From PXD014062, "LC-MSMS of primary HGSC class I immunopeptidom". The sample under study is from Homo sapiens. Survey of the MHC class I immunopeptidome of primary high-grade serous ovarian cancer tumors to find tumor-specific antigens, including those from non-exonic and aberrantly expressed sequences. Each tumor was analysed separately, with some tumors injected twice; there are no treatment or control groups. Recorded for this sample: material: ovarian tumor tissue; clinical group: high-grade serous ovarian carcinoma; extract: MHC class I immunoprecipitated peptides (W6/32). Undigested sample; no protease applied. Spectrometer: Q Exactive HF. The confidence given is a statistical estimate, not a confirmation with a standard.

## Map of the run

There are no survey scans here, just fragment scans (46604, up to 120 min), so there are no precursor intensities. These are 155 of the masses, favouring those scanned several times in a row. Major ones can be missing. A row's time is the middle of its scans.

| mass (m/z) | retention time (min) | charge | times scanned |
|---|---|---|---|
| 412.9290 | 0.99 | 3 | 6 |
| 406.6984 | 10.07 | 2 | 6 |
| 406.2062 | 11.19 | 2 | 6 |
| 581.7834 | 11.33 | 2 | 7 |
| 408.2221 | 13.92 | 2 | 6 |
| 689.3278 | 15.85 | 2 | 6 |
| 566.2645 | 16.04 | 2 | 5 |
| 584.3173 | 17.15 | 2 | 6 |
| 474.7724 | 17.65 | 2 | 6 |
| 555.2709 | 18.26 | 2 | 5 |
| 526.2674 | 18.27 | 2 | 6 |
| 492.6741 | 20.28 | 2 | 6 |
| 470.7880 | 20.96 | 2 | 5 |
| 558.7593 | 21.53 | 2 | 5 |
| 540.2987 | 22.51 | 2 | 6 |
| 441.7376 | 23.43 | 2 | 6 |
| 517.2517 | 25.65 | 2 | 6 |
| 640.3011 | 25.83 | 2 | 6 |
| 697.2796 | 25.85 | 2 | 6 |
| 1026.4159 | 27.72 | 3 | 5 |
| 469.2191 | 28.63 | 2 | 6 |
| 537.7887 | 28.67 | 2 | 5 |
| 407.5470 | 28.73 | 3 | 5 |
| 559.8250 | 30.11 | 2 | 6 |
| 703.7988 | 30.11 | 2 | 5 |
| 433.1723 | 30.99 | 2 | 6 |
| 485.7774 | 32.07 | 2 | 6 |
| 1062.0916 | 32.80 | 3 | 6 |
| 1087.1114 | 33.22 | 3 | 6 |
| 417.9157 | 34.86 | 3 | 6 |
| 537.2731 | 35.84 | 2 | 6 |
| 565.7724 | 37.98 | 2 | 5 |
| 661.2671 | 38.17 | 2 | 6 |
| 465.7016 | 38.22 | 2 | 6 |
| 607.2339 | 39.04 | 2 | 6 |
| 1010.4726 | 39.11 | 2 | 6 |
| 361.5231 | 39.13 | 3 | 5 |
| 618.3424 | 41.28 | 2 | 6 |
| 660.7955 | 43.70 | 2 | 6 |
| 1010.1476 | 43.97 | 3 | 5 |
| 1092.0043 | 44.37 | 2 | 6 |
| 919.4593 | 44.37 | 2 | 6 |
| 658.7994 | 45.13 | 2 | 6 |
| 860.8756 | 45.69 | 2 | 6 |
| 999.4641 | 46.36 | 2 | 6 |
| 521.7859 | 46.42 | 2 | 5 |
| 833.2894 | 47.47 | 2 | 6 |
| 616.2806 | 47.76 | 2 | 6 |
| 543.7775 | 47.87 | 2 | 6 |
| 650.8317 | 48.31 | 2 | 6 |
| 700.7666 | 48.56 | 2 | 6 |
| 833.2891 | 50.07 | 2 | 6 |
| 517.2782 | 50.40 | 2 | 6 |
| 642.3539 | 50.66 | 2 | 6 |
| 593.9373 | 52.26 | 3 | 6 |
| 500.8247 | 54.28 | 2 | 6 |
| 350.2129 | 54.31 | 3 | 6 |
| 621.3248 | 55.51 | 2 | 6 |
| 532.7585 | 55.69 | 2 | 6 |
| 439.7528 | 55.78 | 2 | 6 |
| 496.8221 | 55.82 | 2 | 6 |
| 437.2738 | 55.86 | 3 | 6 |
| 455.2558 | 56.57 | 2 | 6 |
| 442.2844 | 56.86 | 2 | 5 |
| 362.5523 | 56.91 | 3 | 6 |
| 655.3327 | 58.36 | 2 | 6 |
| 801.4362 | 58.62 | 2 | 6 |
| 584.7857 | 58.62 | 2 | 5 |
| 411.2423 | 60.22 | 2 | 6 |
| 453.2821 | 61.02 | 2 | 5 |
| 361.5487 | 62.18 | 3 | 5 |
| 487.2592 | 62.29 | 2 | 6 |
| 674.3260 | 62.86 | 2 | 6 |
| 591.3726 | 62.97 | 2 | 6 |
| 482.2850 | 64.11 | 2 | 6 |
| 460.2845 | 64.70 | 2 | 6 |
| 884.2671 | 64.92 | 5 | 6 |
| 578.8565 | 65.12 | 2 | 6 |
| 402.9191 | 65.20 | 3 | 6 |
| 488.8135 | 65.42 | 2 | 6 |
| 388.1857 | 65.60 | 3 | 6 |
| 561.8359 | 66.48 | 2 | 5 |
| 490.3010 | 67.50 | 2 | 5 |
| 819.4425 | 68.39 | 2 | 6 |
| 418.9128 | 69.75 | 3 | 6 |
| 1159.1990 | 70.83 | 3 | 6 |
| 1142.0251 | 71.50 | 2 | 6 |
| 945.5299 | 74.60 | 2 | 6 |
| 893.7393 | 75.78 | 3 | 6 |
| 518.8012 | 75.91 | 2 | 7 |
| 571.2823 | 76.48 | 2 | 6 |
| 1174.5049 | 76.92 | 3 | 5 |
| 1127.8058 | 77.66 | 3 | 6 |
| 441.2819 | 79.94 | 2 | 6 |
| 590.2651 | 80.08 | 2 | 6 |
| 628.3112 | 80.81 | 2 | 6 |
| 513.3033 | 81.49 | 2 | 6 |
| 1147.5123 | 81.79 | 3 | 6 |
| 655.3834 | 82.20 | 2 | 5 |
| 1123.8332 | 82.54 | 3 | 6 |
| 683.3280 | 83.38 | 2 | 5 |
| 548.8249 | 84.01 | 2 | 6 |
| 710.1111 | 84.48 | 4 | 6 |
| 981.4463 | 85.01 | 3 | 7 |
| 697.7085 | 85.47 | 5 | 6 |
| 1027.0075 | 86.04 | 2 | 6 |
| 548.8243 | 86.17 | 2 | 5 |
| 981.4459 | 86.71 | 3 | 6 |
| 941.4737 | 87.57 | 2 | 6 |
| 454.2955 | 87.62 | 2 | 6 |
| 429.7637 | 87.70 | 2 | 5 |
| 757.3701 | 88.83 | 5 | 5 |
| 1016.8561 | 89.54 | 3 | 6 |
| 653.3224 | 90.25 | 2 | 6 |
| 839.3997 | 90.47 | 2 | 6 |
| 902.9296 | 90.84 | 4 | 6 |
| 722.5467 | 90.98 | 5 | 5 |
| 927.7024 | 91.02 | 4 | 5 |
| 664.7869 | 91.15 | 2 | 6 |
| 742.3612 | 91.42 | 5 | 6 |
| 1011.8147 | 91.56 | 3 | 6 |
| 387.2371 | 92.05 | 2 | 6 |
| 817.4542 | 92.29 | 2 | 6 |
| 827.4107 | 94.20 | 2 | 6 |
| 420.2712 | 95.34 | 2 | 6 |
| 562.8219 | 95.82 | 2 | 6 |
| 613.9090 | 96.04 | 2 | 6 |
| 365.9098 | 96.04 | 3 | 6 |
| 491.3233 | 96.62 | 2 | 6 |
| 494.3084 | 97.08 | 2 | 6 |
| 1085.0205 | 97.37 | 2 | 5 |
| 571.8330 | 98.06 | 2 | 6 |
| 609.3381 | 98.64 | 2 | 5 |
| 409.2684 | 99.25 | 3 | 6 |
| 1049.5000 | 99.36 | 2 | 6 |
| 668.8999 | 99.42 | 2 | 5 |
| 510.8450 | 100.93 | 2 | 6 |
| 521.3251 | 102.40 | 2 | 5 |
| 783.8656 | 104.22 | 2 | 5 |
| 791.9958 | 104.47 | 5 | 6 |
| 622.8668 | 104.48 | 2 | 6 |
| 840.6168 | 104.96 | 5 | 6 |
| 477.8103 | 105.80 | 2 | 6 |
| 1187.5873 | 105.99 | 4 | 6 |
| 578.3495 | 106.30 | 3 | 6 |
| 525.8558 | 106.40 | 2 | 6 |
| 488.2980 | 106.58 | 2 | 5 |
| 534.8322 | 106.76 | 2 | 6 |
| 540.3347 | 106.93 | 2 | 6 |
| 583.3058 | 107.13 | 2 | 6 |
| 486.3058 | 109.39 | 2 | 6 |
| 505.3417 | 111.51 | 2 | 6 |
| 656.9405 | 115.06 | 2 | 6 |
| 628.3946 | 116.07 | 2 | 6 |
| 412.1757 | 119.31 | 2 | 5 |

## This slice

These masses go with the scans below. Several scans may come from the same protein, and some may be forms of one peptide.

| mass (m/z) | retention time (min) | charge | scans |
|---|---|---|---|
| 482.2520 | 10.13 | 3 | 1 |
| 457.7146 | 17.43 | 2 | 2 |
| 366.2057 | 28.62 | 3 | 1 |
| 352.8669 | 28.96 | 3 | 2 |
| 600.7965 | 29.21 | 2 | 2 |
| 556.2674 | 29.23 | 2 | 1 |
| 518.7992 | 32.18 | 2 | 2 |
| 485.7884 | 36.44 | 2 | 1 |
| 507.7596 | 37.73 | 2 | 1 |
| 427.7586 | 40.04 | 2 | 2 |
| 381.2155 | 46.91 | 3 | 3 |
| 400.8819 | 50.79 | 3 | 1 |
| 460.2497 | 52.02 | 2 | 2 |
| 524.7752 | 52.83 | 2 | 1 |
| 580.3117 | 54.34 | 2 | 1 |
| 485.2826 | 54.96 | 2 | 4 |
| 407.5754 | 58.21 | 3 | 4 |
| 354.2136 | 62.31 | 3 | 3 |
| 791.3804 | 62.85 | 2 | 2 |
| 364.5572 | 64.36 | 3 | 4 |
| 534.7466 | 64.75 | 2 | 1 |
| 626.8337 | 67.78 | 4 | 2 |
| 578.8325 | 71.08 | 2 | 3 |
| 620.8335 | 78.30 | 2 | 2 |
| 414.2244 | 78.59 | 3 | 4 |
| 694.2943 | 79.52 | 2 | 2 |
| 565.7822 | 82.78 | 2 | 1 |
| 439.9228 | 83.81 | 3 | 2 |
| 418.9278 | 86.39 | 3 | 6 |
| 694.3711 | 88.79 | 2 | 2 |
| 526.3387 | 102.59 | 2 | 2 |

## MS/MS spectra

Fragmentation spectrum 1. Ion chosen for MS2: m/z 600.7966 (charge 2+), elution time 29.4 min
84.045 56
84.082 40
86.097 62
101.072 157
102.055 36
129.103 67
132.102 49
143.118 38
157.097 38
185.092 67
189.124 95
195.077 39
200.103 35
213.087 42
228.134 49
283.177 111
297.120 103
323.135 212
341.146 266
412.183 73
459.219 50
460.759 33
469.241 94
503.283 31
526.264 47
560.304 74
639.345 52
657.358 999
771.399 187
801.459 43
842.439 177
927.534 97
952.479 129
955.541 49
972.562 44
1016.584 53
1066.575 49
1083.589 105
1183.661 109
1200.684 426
Fragment assignments:
ion	m/z
imm(E-H2O)	84.05
imm(K-NH3)	84.08
imm(L/I)	86.10
imm(Q)	101.07
a1	102.06
y1	132.10
y2	189.12
internal QA	200.10
b2-H2O	213.09
internal PGK	283.18
b3-H2O	341.15
b4-H2O	412.18
internal PGKGE	469.24
y5	503.28
internal PGKGEG	526.26
y6	560.30
y7-H2O	639.35
y7	657.36
y8	771.40
y9	842.44
y10-H2O	952.48
Interpretation: ETQANPGKGEGL (confidence 0.99)
Source protein: Rho GTPase-activating protein 30 (ARHGAP30, Q7Z6I6)

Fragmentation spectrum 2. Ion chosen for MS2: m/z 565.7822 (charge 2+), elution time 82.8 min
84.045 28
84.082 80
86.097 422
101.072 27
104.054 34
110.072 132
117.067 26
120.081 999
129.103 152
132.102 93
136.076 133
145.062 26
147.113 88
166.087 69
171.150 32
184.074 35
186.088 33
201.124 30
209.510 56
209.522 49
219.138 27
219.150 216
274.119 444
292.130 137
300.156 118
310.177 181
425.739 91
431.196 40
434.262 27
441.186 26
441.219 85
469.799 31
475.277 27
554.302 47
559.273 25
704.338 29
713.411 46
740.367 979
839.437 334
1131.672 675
Fragment assignments:
ion	m/z
imm(E-H2O)	84.05
imm(K-NH3)	84.08
imm(L/I)	86.10
imm(M)	104.05
a2	117.07
imm(F)	120.08
y1-H2O	129.10
imm(Y)	136.08
b2	145.06
y1	147.11
b3-H2O	274.12
b3	292.13
internal GEL	300.16
y2	310.18
internal GELM	431.20
y3	441.22
y4	554.30
y6	740.37
y7	839.44
Interpretation: GSFVGELMYK (confidence 0.99)
Source protein: Electrogenic aspartate/glutamate antiporter SLC25A13, mitochondrial (SLC25A13, Q9UJS0)

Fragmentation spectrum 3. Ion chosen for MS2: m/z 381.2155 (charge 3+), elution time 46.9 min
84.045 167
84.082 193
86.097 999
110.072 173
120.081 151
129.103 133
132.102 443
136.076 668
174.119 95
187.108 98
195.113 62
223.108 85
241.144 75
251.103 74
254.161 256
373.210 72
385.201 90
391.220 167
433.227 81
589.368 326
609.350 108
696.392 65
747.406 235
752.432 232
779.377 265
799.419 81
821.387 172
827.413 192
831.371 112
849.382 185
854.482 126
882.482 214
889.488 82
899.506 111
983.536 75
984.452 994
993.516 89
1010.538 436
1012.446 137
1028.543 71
Fragment assignments: -
Interpretation: unidentified

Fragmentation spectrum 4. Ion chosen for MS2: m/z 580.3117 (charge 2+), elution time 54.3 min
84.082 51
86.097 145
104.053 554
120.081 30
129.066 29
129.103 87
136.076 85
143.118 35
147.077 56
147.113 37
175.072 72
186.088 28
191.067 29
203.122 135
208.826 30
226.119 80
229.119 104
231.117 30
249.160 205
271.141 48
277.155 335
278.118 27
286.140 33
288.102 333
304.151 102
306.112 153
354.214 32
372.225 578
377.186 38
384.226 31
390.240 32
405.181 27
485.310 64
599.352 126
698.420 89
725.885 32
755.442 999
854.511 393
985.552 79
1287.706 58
Fragment assignments:
ion	m/z
imm(K-NH3)	84.08
imm(L/I)	86.10
imm(M)	104.05
y1-H2O	129.10
a2	147.08
y1	147.11
b2	175.07
internal MV-CO	203.12
internal PQ	226.12
internal MV	231.12
internal GVN	271.14
a3	278.12
b3-H2O	288.10
b3	306.11
y3-H2O	354.21
y3	372.23
a4	377.19
internal GVNL	384.23
b4	405.18
y4	485.31
y5	599.35
y6	698.42
y7	755.44
y8	854.51
y9	985.55
Interpretation: SSMVGVNLPQK (confidence 0.99)
Source protein: Phosphoglycerate kinase 1 (PGK1, P00558)

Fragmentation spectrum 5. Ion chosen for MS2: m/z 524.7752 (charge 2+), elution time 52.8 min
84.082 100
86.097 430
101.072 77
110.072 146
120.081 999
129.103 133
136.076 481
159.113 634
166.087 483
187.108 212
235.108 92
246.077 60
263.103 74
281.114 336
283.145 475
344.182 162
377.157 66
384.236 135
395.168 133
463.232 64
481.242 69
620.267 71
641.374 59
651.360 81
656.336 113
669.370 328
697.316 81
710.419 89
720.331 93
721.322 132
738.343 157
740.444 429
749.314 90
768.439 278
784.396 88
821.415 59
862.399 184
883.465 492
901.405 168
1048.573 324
Fragment assignments:
ion	m/z
imm(Q)	101.07
imm(F)	120.08
y1	166.09
y2-H2O	263.10
y2	281.11
b3	384.24
a6	641.37
b6-H2O	651.36
b6	669.37
a7	740.44
b7	768.44
y7	821.42
b8	883.47
Interpretation: VQRPSTVDF (confidence 0.99)
Source protein: Lysine-specific demethylase 2A (KDM2A, Q9Y2K7)

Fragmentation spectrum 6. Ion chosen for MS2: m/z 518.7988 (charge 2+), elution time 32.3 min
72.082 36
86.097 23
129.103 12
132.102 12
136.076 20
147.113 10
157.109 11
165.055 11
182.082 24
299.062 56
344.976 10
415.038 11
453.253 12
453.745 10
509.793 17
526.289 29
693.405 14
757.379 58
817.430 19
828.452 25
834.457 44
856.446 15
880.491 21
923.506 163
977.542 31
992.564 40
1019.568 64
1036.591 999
Fragment assignments:
ion	m/z
imm(L/I)	86.10
y1	132.10
b8^2	453.25
p-H2O^2	509.79
y5	526.29
b7-NH3	817.43
b7	834.46
y8	880.49
p	1036.59
Interpretation: RPRTPPEAI (confidence 0.90)
Source protein: Glycogen synthase kinase-3 beta (GSK3B, P49841)

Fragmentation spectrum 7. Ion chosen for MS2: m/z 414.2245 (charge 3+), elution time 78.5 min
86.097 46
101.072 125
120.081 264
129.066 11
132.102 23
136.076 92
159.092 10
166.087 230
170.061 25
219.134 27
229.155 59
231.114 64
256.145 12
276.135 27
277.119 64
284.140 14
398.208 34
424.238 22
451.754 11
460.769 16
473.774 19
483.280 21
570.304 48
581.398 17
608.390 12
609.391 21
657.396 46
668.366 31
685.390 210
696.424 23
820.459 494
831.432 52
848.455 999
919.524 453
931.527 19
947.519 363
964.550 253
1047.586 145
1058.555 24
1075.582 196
Fragment assignments:
ion	m/z
imm(Q)	101.07
imm(F)	120.08
imm(Y)	136.08
y1	166.09
y2-H2O	276.14
y2-NH3	277.12
a6	657.40
b6-NH3	668.37
b6	685.39
a7	820.46
b7-NH3	831.43
b7	848.46
a8	919.52
b8	947.52
a9	1047.59
b9-NH3	1058.56
b9	1075.58
Interpretation: RPRGFAYVQF (confidence 0.90)
Source protein: Serine/arginine-rich splicing factor 10 (SRSF10, O75494) (or a close relative)

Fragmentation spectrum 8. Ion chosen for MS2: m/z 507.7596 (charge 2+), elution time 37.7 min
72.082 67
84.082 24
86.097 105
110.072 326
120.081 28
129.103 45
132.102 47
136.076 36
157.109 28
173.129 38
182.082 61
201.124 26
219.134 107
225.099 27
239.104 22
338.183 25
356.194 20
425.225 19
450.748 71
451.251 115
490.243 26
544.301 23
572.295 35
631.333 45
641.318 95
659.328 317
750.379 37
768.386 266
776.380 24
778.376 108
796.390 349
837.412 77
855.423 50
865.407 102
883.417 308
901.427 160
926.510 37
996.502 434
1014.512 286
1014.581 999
Fragment assignments:
ion	m/z
imm(L/I)	86.10
imm(H)	110.07
imm(F)	120.08
y1	132.10
y2-H2O	201.12
y2	219.13
internal SH	225.10
y3-H2O	338.18
y3	356.19
b4	425.23
a5	544.30
b5	572.30
a6	631.33
b6-H2O	641.32
b6	659.33
b7-H2O	778.38
b7	796.39
a8	855.42
b8-H2O	865.41
b8	883.42
p	1014.51
Interpretation: RPGNFSHSL (confidence 0.99)
Source protein: Acetyl-coenzyme A transporter 1 (SLC33A1, O00400)

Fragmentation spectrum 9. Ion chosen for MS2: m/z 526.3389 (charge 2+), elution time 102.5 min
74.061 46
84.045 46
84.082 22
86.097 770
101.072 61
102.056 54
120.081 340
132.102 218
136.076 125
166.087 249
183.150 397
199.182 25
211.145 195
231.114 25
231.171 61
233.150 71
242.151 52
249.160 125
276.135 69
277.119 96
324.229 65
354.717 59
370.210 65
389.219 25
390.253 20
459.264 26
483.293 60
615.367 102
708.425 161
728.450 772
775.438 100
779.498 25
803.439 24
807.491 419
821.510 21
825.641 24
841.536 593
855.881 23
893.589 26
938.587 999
Fragment assignments:
ion	m/z
imm(L/I)	86.10
y1	132.10
a2	183.15
b2	211.15
y2	231.17
b3	324.23
y4	459.26
y5	615.37
internal PILRPM	708.43
y6	728.45
b7	821.51
y7	841.54
y8	938.59
Interpretation: LPILRPMVL (confidence 0.99)
Source protein: MLX-interacting protein (MLXIP, Q9HAP2)

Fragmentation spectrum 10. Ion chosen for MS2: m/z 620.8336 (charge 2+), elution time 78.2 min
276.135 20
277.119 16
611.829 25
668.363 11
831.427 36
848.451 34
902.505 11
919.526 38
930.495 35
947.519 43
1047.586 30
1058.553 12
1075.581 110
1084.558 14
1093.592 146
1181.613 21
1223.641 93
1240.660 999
Same neutral mass as scan 7, at another charge and at about the same time. Shared peaks include scan 7's b7, b8 and b9.
Fragment assignments:
ion	m/z
y2-H2O	276.14
y2-NH3	277.12
p-H2O^2	611.83
b6-NH3	668.36
b7-NH3	831.43
b7	848.45
a8	919.53
b8-NH3	930.50
b8	947.52
a9	1047.59
b9-NH3	1058.55
b9	1075.58
y9	1084.56
p	1240.66
Interpretation: RPRGFAYVQF (confidence 0.90)
Source protein: Serine/arginine-rich splicing factor 10 (SRSF10, O75494) (or a close relative)

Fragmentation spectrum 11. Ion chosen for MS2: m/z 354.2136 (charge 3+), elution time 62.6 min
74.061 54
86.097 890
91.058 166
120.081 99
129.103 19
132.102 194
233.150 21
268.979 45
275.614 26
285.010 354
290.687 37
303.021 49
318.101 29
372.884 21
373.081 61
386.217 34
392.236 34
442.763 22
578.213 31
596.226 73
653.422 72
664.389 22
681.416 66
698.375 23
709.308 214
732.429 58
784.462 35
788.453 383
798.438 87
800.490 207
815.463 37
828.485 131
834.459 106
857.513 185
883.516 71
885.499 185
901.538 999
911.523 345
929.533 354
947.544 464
Fragment assignments:
ion	m/z
imm(T)	74.06
imm(L/I)	86.10
imm(F)	120.08
y1	132.10
y2	233.15
b5^2	290.69
a6	653.42
b6-NH3	664.39
b6	681.42
a7	800.49
b7	828.49
a8	901.54
b8-H2O	911.52
b8	929.53
y8	947.54
Interpretation: LPRGRTFTL (confidence 0.99)
Source protein: PDZ domain-containing protein GIPC1 (GIPC1, O14908)

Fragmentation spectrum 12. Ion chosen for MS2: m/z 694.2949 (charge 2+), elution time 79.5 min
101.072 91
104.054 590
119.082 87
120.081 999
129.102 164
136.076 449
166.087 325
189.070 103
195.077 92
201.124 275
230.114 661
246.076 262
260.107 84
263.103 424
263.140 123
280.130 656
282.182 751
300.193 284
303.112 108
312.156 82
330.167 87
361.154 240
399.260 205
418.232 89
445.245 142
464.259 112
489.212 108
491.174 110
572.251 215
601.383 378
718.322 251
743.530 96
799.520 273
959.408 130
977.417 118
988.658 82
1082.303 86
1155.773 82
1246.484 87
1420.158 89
Fragment assignments:
ion	m/z
imm(Q)	101.07
imm(M)	104.05
imm(F)	120.08
y1	166.09
internal GM	189.07
b2	230.11
internal QM	260.11
y2-NH3	263.10
y2	280.13
internal GMN	303.11
b3	361.15
internal QMTQ	489.21
b5-H2O	572.25
b6	718.32
b9-H2O	959.41
b9	977.42
Interpretation: TQMTQQMAGMNF (confidence 0.99)
Source protein: Stromal membrane-associated protein 2 (SMAP2, Q8WU79)

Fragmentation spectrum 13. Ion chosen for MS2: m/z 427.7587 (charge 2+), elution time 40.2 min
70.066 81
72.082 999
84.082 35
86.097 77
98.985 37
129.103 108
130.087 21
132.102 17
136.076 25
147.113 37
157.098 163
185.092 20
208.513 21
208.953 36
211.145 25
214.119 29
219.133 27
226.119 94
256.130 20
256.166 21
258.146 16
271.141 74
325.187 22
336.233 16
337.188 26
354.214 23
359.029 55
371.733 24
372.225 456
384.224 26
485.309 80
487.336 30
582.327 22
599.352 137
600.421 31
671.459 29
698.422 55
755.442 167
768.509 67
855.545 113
Relative to scan 4, the neutral mass is about 305.11 Da lighter. The peaks in common include that scan's y1, y3, y4, y5, y6 and y7.
Fragment assignments:
ion	m/z
imm(P)	70.07
imm(V)	72.08
imm(K-NH3)	84.08
imm(L/I)	86.10
a2	129.10
y1-NH3	130.09
y1	147.11
b2	157.10
internal LP	211.15
internal VN	214.12
internal PQ	226.12
b3	256.17
y2-NH3	258.15
internal GVN	271.14
internal NLP	325.19
y3-H2O	354.21
y3	372.23
internal GVNL	384.22
y4	485.31
y5-NH3	582.33
y5	599.35
y6	698.42
y7	755.44
Interpretation: VGVNLPQK (confidence 0.99)
Source protein: Phosphoglycerate kinase 1 (PGK1, P00558)

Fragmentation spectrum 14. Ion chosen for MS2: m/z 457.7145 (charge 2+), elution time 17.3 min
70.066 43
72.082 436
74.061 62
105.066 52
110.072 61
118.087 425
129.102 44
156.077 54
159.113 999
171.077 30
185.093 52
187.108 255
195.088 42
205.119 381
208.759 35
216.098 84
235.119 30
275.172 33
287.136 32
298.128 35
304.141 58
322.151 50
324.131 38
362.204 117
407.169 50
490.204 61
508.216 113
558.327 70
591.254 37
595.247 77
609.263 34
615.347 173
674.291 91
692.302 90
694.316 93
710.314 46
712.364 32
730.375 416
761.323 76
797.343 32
Fragment assignments:
ion	m/z
imm(P)	70.07
imm(V)	72.08
imm(T)	74.06
imm(H)	110.07
y1	118.09
b2	185.09
y2-H2O	187.11
internal HG	195.09
y2	205.12
internal PH	235.12
b3-H2O	304.14
b3	322.15
internal HGE	324.13
b5-H2O	490.20
b5	508.22
b6-H2O	591.25
b6	609.26
b7-H2O	692.30
b7	710.31
b8	797.34
Interpretation: SPHGETTSV (confidence 0.99)
Source protein: SLIT-ROBO Rho GTPase-activating protein 2 (SRGAP2, O75044)

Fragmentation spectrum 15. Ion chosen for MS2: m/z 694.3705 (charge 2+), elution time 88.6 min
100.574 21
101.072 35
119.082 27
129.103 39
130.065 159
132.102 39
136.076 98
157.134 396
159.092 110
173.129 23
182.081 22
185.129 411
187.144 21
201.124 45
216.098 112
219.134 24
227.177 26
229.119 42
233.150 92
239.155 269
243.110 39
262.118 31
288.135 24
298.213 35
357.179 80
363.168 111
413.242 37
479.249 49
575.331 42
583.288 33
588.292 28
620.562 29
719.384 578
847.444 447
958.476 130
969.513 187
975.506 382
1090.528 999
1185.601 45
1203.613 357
Fragment assignments:
ion	m/z
imm(Q)	101.07
y1	132.10
a2	157.13
imm(W)	159.09
b2	185.13
internal LD-CO	201.12
internal LL	227.18
internal LD	229.12
y2	233.15
internal WT	288.14
b3	298.21
internal LDQ	357.18
b4	413.24
y8-H2O^2	479.25
y4	575.33
y6	719.38
y7	847.44
y8-NH3	958.48
b9	969.51
y8	975.51
y9	1090.53
y10-H2O	1185.60
y10	1203.61
Interpretation: ALLDQQGSRWTL (confidence 0.99)
Source protein: Solute carrier family 15 member 2 (SLC15A2, Q16348)

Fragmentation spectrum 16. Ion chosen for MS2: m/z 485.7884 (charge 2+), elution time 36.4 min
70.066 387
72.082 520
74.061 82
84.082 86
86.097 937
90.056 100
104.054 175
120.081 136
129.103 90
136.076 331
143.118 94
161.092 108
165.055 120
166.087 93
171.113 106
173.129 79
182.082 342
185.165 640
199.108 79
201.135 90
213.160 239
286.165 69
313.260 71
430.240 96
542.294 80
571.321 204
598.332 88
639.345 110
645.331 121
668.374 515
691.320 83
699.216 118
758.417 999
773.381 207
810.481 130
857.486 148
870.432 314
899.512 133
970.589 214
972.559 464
Fragment assignments:
ion	m/z
imm(V)	72.08
imm(L/I)	86.10
y1	90.06
y2	161.09
a2	185.17
b2	213.16
y7	645.33
y8	758.42
b8	810.48
y9	857.49
Interpretation: IVIERGAAAA (confidence 0.99)
Source protein: Transcription intermediary factor 1-beta (TRIM28, Q13263)

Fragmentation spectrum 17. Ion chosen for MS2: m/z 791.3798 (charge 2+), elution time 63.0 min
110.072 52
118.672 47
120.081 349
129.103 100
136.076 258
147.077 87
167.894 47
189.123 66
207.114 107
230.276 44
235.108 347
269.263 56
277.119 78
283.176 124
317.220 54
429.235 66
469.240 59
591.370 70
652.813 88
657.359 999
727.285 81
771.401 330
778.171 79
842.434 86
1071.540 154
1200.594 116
Against scan 1, the neutral mass is about 381.17 Da heavier. Recurring here: that scan's y2, y7, y8 and y9.
Fragment assignments:
ion	m/z
imm(F)	120.08
imm(Y)	136.08
y2	189.12
a2	207.11
b2	235.11
internal FE	277.12
internal PGK	283.18
internal PGKGE	469.24
y7	657.36
y8	771.40
y9	842.43
y11	1071.54
y12	1200.59
Interpretation: YAFETQANPGKGEGL (confidence 0.99)
Source protein: Rho GTPase-activating protein 30 (ARHGAP30, Q7Z6I6)

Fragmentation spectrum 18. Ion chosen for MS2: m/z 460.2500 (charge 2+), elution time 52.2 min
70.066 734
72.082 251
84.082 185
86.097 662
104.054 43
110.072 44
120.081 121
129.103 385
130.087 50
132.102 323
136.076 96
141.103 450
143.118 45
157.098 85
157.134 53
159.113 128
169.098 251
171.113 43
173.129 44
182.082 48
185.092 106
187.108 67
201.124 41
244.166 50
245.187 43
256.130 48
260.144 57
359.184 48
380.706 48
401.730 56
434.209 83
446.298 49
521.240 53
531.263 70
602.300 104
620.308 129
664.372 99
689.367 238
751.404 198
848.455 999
Fragment assignments:
ion	m/z
imm(P)	70.07
imm(V)	72.08
imm(K-NH3)	84.08
imm(L/I)	86.10
imm(M)	104.05
y1	132.10
a2	141.10
internal PS-CO	157.10
internal SV-CO	159.11
b2	169.10
internal PS	185.09
internal SV	187.11
b3	256.13
internal MK	260.14
internal SSMK	434.21
y4	446.30
internal PSSMK	531.26
b6	602.30
y6	664.37
y7	751.40
y8	848.46
Interpretation: APSSMKSVL (confidence 0.99)
Source protein: Solute carrier family 15 member 2 (SLC15A2, Q16348)

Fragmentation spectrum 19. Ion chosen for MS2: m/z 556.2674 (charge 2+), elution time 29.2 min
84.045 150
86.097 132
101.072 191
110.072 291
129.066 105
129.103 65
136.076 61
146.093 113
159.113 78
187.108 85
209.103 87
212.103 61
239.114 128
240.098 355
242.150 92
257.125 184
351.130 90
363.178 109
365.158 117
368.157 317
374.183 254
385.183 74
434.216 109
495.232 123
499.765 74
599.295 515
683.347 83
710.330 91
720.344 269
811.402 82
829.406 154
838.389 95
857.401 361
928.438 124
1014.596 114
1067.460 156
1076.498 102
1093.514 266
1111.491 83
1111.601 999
Fragment assignments:
ion	m/z
imm(Q-NH3)	84.05
a1	101.07
imm(H)	110.07
internal HA	209.10
b2-H2O	239.11
b2-NH3	240.10
b2	257.13
internal PQH	363.18
b3-NH3	368.16
y3	374.18
b3	385.18
internal PQHA	434.22
b4-H2O	495.23
y5	599.30
y6-NH3	710.33
b6-H2O	720.34
y7-NH3	838.39
b7-H2O	857.40
b8-H2O	928.44
Interpretation: QQQQPQHAF (confidence 0.99)
Source protein: Cbp/p300-interacting transactivator 2 (CITED2, Q99967)

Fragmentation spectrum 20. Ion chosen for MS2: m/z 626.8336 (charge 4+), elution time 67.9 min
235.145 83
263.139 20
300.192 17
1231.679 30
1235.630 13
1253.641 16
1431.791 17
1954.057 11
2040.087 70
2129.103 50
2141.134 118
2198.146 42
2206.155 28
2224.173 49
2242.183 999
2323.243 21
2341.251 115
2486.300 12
Fragment assignments:
ion	m/z
a2	235.15
b2	263.14
y12	1231.68
y14	1431.79
y19	2040.09
y20	2141.13
y21-H2O	2224.17
y21	2242.18
y22-H2O	2323.24
y22	2341.25
Interpretation: YVTTSTRTYSLGSALRPSTSRSL (confidence 0.90)
Source protein: Vimentin (VIM, P08670)

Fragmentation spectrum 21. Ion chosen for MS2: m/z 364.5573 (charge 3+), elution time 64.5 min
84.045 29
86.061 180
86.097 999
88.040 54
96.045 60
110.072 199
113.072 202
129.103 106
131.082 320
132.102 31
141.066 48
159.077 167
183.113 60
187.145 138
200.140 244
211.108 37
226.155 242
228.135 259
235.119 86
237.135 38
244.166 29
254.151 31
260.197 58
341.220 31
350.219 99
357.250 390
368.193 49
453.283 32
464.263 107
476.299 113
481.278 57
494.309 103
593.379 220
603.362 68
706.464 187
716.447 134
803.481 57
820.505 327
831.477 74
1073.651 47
Fragment assignments:
ion	m/z
imm(L/I)	86.10
imm(H)	110.07
a2	131.08
y1	132.10
b2-H2O	141.07
b2	159.08
internal IN-CO	200.14
internal PK	226.16
internal IN	228.14
internal HP	235.12
internal VH	237.14
a3	244.17
b3-H2O	254.15
y2	260.20
internal INI	341.22
internal IVH	350.22
y3	357.25
b4-H2O	368.19
internal NIVH	464.26
y4-H2O	476.30
b5-H2O	481.28
y4	494.31
y5	593.38
y6	706.46
y7-NH3	803.48
y7	820.51
Interpretation: GTINIVHPKL (confidence 0.99)
Source protein: Phosphoserine aminotransferase (PSAT1, Q9Y617)

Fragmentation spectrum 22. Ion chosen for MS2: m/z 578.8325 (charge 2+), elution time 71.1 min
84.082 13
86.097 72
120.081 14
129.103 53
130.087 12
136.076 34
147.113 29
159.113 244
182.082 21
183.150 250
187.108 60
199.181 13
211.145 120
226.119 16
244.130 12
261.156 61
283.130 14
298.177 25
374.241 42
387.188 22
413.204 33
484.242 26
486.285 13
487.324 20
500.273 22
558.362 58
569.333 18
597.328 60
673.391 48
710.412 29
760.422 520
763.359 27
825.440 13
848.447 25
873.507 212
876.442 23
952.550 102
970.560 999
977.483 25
Fragment assignments:
ion	m/z
imm(K-NH3)	84.08
imm(L/I)	86.10
y1-H2O	129.10
y1-NH3	130.09
y1	147.11
a2	159.11
internal PL-CO	183.15
b2	187.11
internal PL	211.15
y2-NH3	244.13
y2	261.16
internal PLS	298.18
y3	374.24
internal LSDA	387.19
internal PLSD	413.20
internal PLSDA	484.24
y4	487.32
y5	558.36
internal PLSDAL	597.33
y6	673.39
y7	760.42
y8	873.51
y9-H2O	952.55
y9	970.56
Interpretation: SVPLSDALLNK (confidence 0.99)
Source protein: Dual specificity protein kinase TTK (TTK, P33981)

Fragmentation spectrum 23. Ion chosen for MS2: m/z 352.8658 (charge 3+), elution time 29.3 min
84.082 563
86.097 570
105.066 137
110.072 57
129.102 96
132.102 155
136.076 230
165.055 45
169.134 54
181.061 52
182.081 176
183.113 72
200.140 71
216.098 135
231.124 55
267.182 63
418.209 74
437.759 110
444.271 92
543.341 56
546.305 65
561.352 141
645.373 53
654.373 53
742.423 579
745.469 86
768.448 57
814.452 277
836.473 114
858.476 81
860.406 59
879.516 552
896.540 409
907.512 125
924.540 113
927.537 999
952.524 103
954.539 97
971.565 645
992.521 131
Fragment assignments:
ion	m/z
imm(K-NH3)	84.08
imm(H)	110.07
imm(Y)	136.08
y1	182.08
b2	216.10
y3	418.21
y4	546.31
internal PVKHV	561.35
y5	645.37
y6	742.42
b8-NH3	858.48
y8-NH3	952.52
Interpretation: SQVPVKHVY (confidence 0.99)
Source protein: BTB/POZ domain-containing protein KCTD5 (KCTD5, Q9NXV2)

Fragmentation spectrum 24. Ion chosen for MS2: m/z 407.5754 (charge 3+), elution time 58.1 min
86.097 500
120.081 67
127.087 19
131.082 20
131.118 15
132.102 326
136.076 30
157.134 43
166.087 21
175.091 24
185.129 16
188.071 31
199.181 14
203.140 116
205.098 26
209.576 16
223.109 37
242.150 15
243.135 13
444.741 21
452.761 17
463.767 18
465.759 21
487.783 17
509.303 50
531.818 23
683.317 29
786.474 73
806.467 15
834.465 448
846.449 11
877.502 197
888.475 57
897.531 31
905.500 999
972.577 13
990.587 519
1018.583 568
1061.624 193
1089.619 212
Fragment assignments:
ion	m/z
imm(L/I)	86.10
y1	132.10
y2-H2O	185.13
y2	203.14
b8-NH3^2	444.74
a7	806.47
b7	834.47
a8	877.50
b8-NH3	888.48
b8	905.50
a9	990.59
b9	1018.58
a10	1061.62
b10	1089.62
Interpretation: RPRTPPEAIAL (confidence 0.90)
Source protein: Glycogen synthase kinase-3 beta (GSK3B, P49841)

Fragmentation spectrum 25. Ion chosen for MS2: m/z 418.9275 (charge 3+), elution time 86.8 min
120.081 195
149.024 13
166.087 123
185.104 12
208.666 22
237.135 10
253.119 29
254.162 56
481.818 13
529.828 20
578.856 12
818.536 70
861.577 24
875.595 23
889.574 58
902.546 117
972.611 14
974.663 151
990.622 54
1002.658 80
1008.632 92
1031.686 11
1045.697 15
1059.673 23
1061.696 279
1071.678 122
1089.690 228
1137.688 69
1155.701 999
Fragment assignments:
ion	m/z
imm(F)	120.08
y1	166.09
y2	253.12
internal PR	254.16
y9^2	529.83
b7	818.54
a8	861.58
b8	889.57
y8	902.55
a9	974.66
b9	1002.66
a10	1061.70
b10-H2O	1071.68
b10	1089.69
y10-H2O	1137.69
y10	1155.70
Interpretation: VPRPVLRALSF (confidence 0.99)
Source protein: ATP-dependent RNA helicase DDX24 (DDX24, Q9GZR7)

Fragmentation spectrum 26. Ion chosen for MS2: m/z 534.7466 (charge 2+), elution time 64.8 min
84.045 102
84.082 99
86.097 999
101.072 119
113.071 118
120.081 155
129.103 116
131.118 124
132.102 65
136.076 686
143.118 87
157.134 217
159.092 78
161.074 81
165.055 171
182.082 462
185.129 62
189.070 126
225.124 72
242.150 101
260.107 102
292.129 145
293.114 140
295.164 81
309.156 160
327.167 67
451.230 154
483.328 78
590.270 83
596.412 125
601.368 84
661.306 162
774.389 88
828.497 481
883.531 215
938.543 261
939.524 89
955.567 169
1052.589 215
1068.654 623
Fragment assignments:
ion	m/z
imm(Q-NH3)	84.05
imm(Q)	101.07
imm(Y)	136.08
a2	161.07
y1	182.08
b2	189.07
b3	260.11
internal PQT-H2O	309.16
internal PQT	327.17
y5-NH3	590.27
Interpretation: GMAAMPQTVY (confidence 0.90)
Source protein: Stromal membrane-associated protein 2 (SMAP2, Q8WU79)

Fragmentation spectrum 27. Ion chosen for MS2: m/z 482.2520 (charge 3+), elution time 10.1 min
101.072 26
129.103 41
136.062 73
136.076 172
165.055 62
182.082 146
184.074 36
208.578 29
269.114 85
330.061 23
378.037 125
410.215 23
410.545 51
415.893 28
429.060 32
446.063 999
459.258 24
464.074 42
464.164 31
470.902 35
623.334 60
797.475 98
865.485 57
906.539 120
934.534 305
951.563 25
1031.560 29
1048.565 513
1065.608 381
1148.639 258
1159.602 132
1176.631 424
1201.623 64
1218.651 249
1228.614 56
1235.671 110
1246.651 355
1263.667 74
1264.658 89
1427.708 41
Fragment assignments:
ion	m/z
imm(Q)	101.07
imm(Y)	136.08
y1	182.08
y2	269.11
b7-NH3^2	459.26
b10-H2O^2	623.33
b6	797.48
a7	906.54
b7	934.53
b8-NH3	1031.56
a9	1148.64
b9-NH3	1159.60
b9	1176.63
a10	1235.67
b10-NH3	1246.65
b10	1263.67
Interpretation: KQRRVEHNQSY (confidence 0.99)
Source protein: Lamina-associated polypeptide 2, isoforms beta/gamma (TMPO, P42167)

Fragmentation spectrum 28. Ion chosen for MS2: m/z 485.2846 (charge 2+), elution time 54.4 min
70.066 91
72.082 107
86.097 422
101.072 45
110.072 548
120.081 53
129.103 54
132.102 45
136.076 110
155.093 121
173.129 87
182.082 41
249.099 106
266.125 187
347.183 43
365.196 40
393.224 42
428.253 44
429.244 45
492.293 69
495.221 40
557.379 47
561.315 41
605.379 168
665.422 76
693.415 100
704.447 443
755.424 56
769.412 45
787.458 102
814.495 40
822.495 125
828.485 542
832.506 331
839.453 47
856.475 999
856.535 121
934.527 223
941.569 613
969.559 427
Fragment assignments:
ion	m/z
imm(V)	72.08
imm(L/I)	86.10
imm(Q)	101.07
imm(H)	110.07
imm(F)	120.08
b2-NH3	249.10
b2	266.13
b3-H2O	347.18
b3	365.20
y3	393.22
y4	492.29
y5	605.38
y6	704.45
b7-NH3	787.46
y7	832.51
p	969.56
Interpretation: HQVIVARF (confidence 0.99)
Source protein: Calpain-2 catalytic subunit (CAPN2, P17655)

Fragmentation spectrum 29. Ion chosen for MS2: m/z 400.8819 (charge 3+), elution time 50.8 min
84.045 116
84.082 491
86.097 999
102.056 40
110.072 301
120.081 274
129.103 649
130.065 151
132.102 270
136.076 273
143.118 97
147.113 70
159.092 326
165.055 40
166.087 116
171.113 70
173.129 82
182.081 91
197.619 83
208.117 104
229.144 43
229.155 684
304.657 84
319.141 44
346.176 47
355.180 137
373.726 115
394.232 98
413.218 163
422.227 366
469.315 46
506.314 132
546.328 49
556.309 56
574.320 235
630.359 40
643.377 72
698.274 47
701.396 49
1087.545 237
Fragment assignments:
ion	m/z
imm(Q-NH3)	84.05
imm(K-NH3)	84.08
imm(L/I)	86.10
imm(H)	110.07
y1	132.10
imm(W)	159.09
b4^2	304.66
b5-H2O^2	346.18
b5^2	355.18
a3	394.23
b3	422.23
Interpretation: RQHWTMTKI (confidence 0.99)
Source protein: Transcription intermediary factor 1-beta (TRIM28, Q13263)

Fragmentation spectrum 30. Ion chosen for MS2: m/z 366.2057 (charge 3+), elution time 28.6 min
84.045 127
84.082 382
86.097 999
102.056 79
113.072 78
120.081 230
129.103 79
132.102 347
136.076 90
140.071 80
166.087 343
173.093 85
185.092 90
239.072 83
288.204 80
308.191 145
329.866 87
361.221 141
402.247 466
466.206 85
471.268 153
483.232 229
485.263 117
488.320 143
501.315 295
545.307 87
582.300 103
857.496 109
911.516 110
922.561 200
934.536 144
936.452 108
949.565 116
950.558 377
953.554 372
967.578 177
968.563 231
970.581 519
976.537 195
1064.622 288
Fragment assignments: -
Interpretation: no reliable match

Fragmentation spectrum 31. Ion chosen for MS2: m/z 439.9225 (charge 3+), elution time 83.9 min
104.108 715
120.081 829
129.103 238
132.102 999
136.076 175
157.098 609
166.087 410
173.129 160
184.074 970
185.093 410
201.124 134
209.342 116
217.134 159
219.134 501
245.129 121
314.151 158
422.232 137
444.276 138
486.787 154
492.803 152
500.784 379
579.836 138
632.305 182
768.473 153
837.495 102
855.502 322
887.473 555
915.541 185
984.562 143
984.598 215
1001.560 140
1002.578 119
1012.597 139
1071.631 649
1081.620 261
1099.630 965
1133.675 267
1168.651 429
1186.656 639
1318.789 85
Fragment assignments:
ion	m/z
imm(F)	120.08
y1	132.10
a2	157.10
b2	185.09
y2-H2O	201.12
internal PF-CO	217.13
y2	219.13
internal PF	245.13
b3-H2O	314.15
b9^2	500.78
b6	632.31
b8	887.47
a10	1071.63
b10-H2O	1081.62
b10	1099.63
y10	1133.68
b11-H2O	1168.65
b11	1186.66
Interpretation: SPFGKDVRLVSL (confidence 0.99)
Source protein: ATP-dependent DNA helicase DDX11 (DDX11, Q96FC9) (or a close relative)

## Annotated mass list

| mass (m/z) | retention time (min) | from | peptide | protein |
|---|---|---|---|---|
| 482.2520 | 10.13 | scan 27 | KQRRVEHNQSY | TMPO |
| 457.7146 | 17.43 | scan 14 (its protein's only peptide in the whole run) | SPHGETTSV | SRGAP2 (rests on one peptide) |
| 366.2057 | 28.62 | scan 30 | no label | - |
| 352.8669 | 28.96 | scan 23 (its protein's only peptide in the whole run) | SQVPVKHVY | KCTD5 (rests on one peptide) |
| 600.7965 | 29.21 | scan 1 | ETQANPGKGEGL | ARHGAP30 |
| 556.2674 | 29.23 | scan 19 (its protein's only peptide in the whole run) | QQQQPQHAF | CITED2 (rests on one peptide) |
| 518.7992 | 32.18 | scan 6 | RPRTPPEAI | GSK3B |
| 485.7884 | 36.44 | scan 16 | IVIERGAAAA | TRIM28 |
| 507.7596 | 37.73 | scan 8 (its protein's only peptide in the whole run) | RPGNFSHSL | SLC33A1 (rests on one peptide) |
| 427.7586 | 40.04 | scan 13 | VGVNLPQK | PGK1 |
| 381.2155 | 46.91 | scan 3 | no label | - |
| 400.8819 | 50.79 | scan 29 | RQHWTMTKI | TRIM28 |
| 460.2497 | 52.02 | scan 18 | APSSMKSVL | SLC15A2 |
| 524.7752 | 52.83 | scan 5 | VQRPSTVDF | KDM2A |
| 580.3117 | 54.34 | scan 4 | SSMVGVNLPQK | PGK1 |
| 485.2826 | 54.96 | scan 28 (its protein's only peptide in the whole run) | HQVIVARF | CAPN2 (rests on one peptide) |
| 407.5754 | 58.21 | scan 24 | RPRTPPEAIAL | GSK3B |
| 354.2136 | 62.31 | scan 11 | LPRGRTFTL | GIPC1 |
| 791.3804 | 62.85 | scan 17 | YAFETQANPGKGEGL | ARHGAP30 |
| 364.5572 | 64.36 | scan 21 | GTINIVHPKL | PSAT1 |
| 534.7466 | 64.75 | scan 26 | GMAAMPQTVY | SMAP2 |
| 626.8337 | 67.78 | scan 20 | YVTTSTRTYSLGSALRPSTSRSL | VIM |
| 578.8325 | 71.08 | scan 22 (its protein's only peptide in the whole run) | SVPLSDALLNK | TTK (rests on one peptide) |
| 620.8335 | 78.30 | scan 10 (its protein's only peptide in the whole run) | RPRGFAYVQF | SRSF10 (or a close relative) (rests on one peptide) |
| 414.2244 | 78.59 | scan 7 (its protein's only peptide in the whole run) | RPRGFAYVQF | SRSF10 (or a close relative) (rests on one peptide) |
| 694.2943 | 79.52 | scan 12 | TQMTQQMAGMNF | SMAP2 |
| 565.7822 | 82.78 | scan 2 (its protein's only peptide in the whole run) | GSFVGELMYK | SLC25A13 (rests on one peptide) |
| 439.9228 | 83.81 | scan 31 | SPFGKDVRLVSL | DDX11 (or a close relative) |
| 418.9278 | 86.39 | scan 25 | VPRPVLRALSF | DDX24 |
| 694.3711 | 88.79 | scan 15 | ALLDQQGSRWTL | SLC15A2 |
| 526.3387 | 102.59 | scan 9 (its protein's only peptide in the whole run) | LPILRPMVL | MLXIP (rests on one peptide) |

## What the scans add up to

- Scans 1 and 17: 2 peptides of Rho GTPase-activating protein 30 (ARHGAP30, Q7Z6I6). These scans cover residues 1087-1101 of its 1101 residues.
- Scans 4 and 13: 2 peptides of Phosphoglycerate kinase 1 (PGK1, P00558). These scans cover residues 174-184 of its 417 residues.
- Scans 6 and 24: 2 peptides of Glycogen synthase kinase-3 beta (GSK3B, P49841). These scans cover residues 306-316 of its 420 residues.
- Scans 12 and 26: 2 peptides of Stromal membrane-associated protein 2 (SMAP2, Q8WU79). These scans cover residues 365-374 and 387-398 of its 429 residues.
- Scans 15 and 18: 2 peptides of Solute carrier family 15 member 2 (SLC15A2, Q16348). These scans cover residues 314-325 and 637-645 of its 729 residues.
- Scans 16 and 29: 2 peptides of Transcription intermediary factor 1-beta (TRIM28, Q13263). These scans cover residues 330-338 and 520-529 of its 835 residues.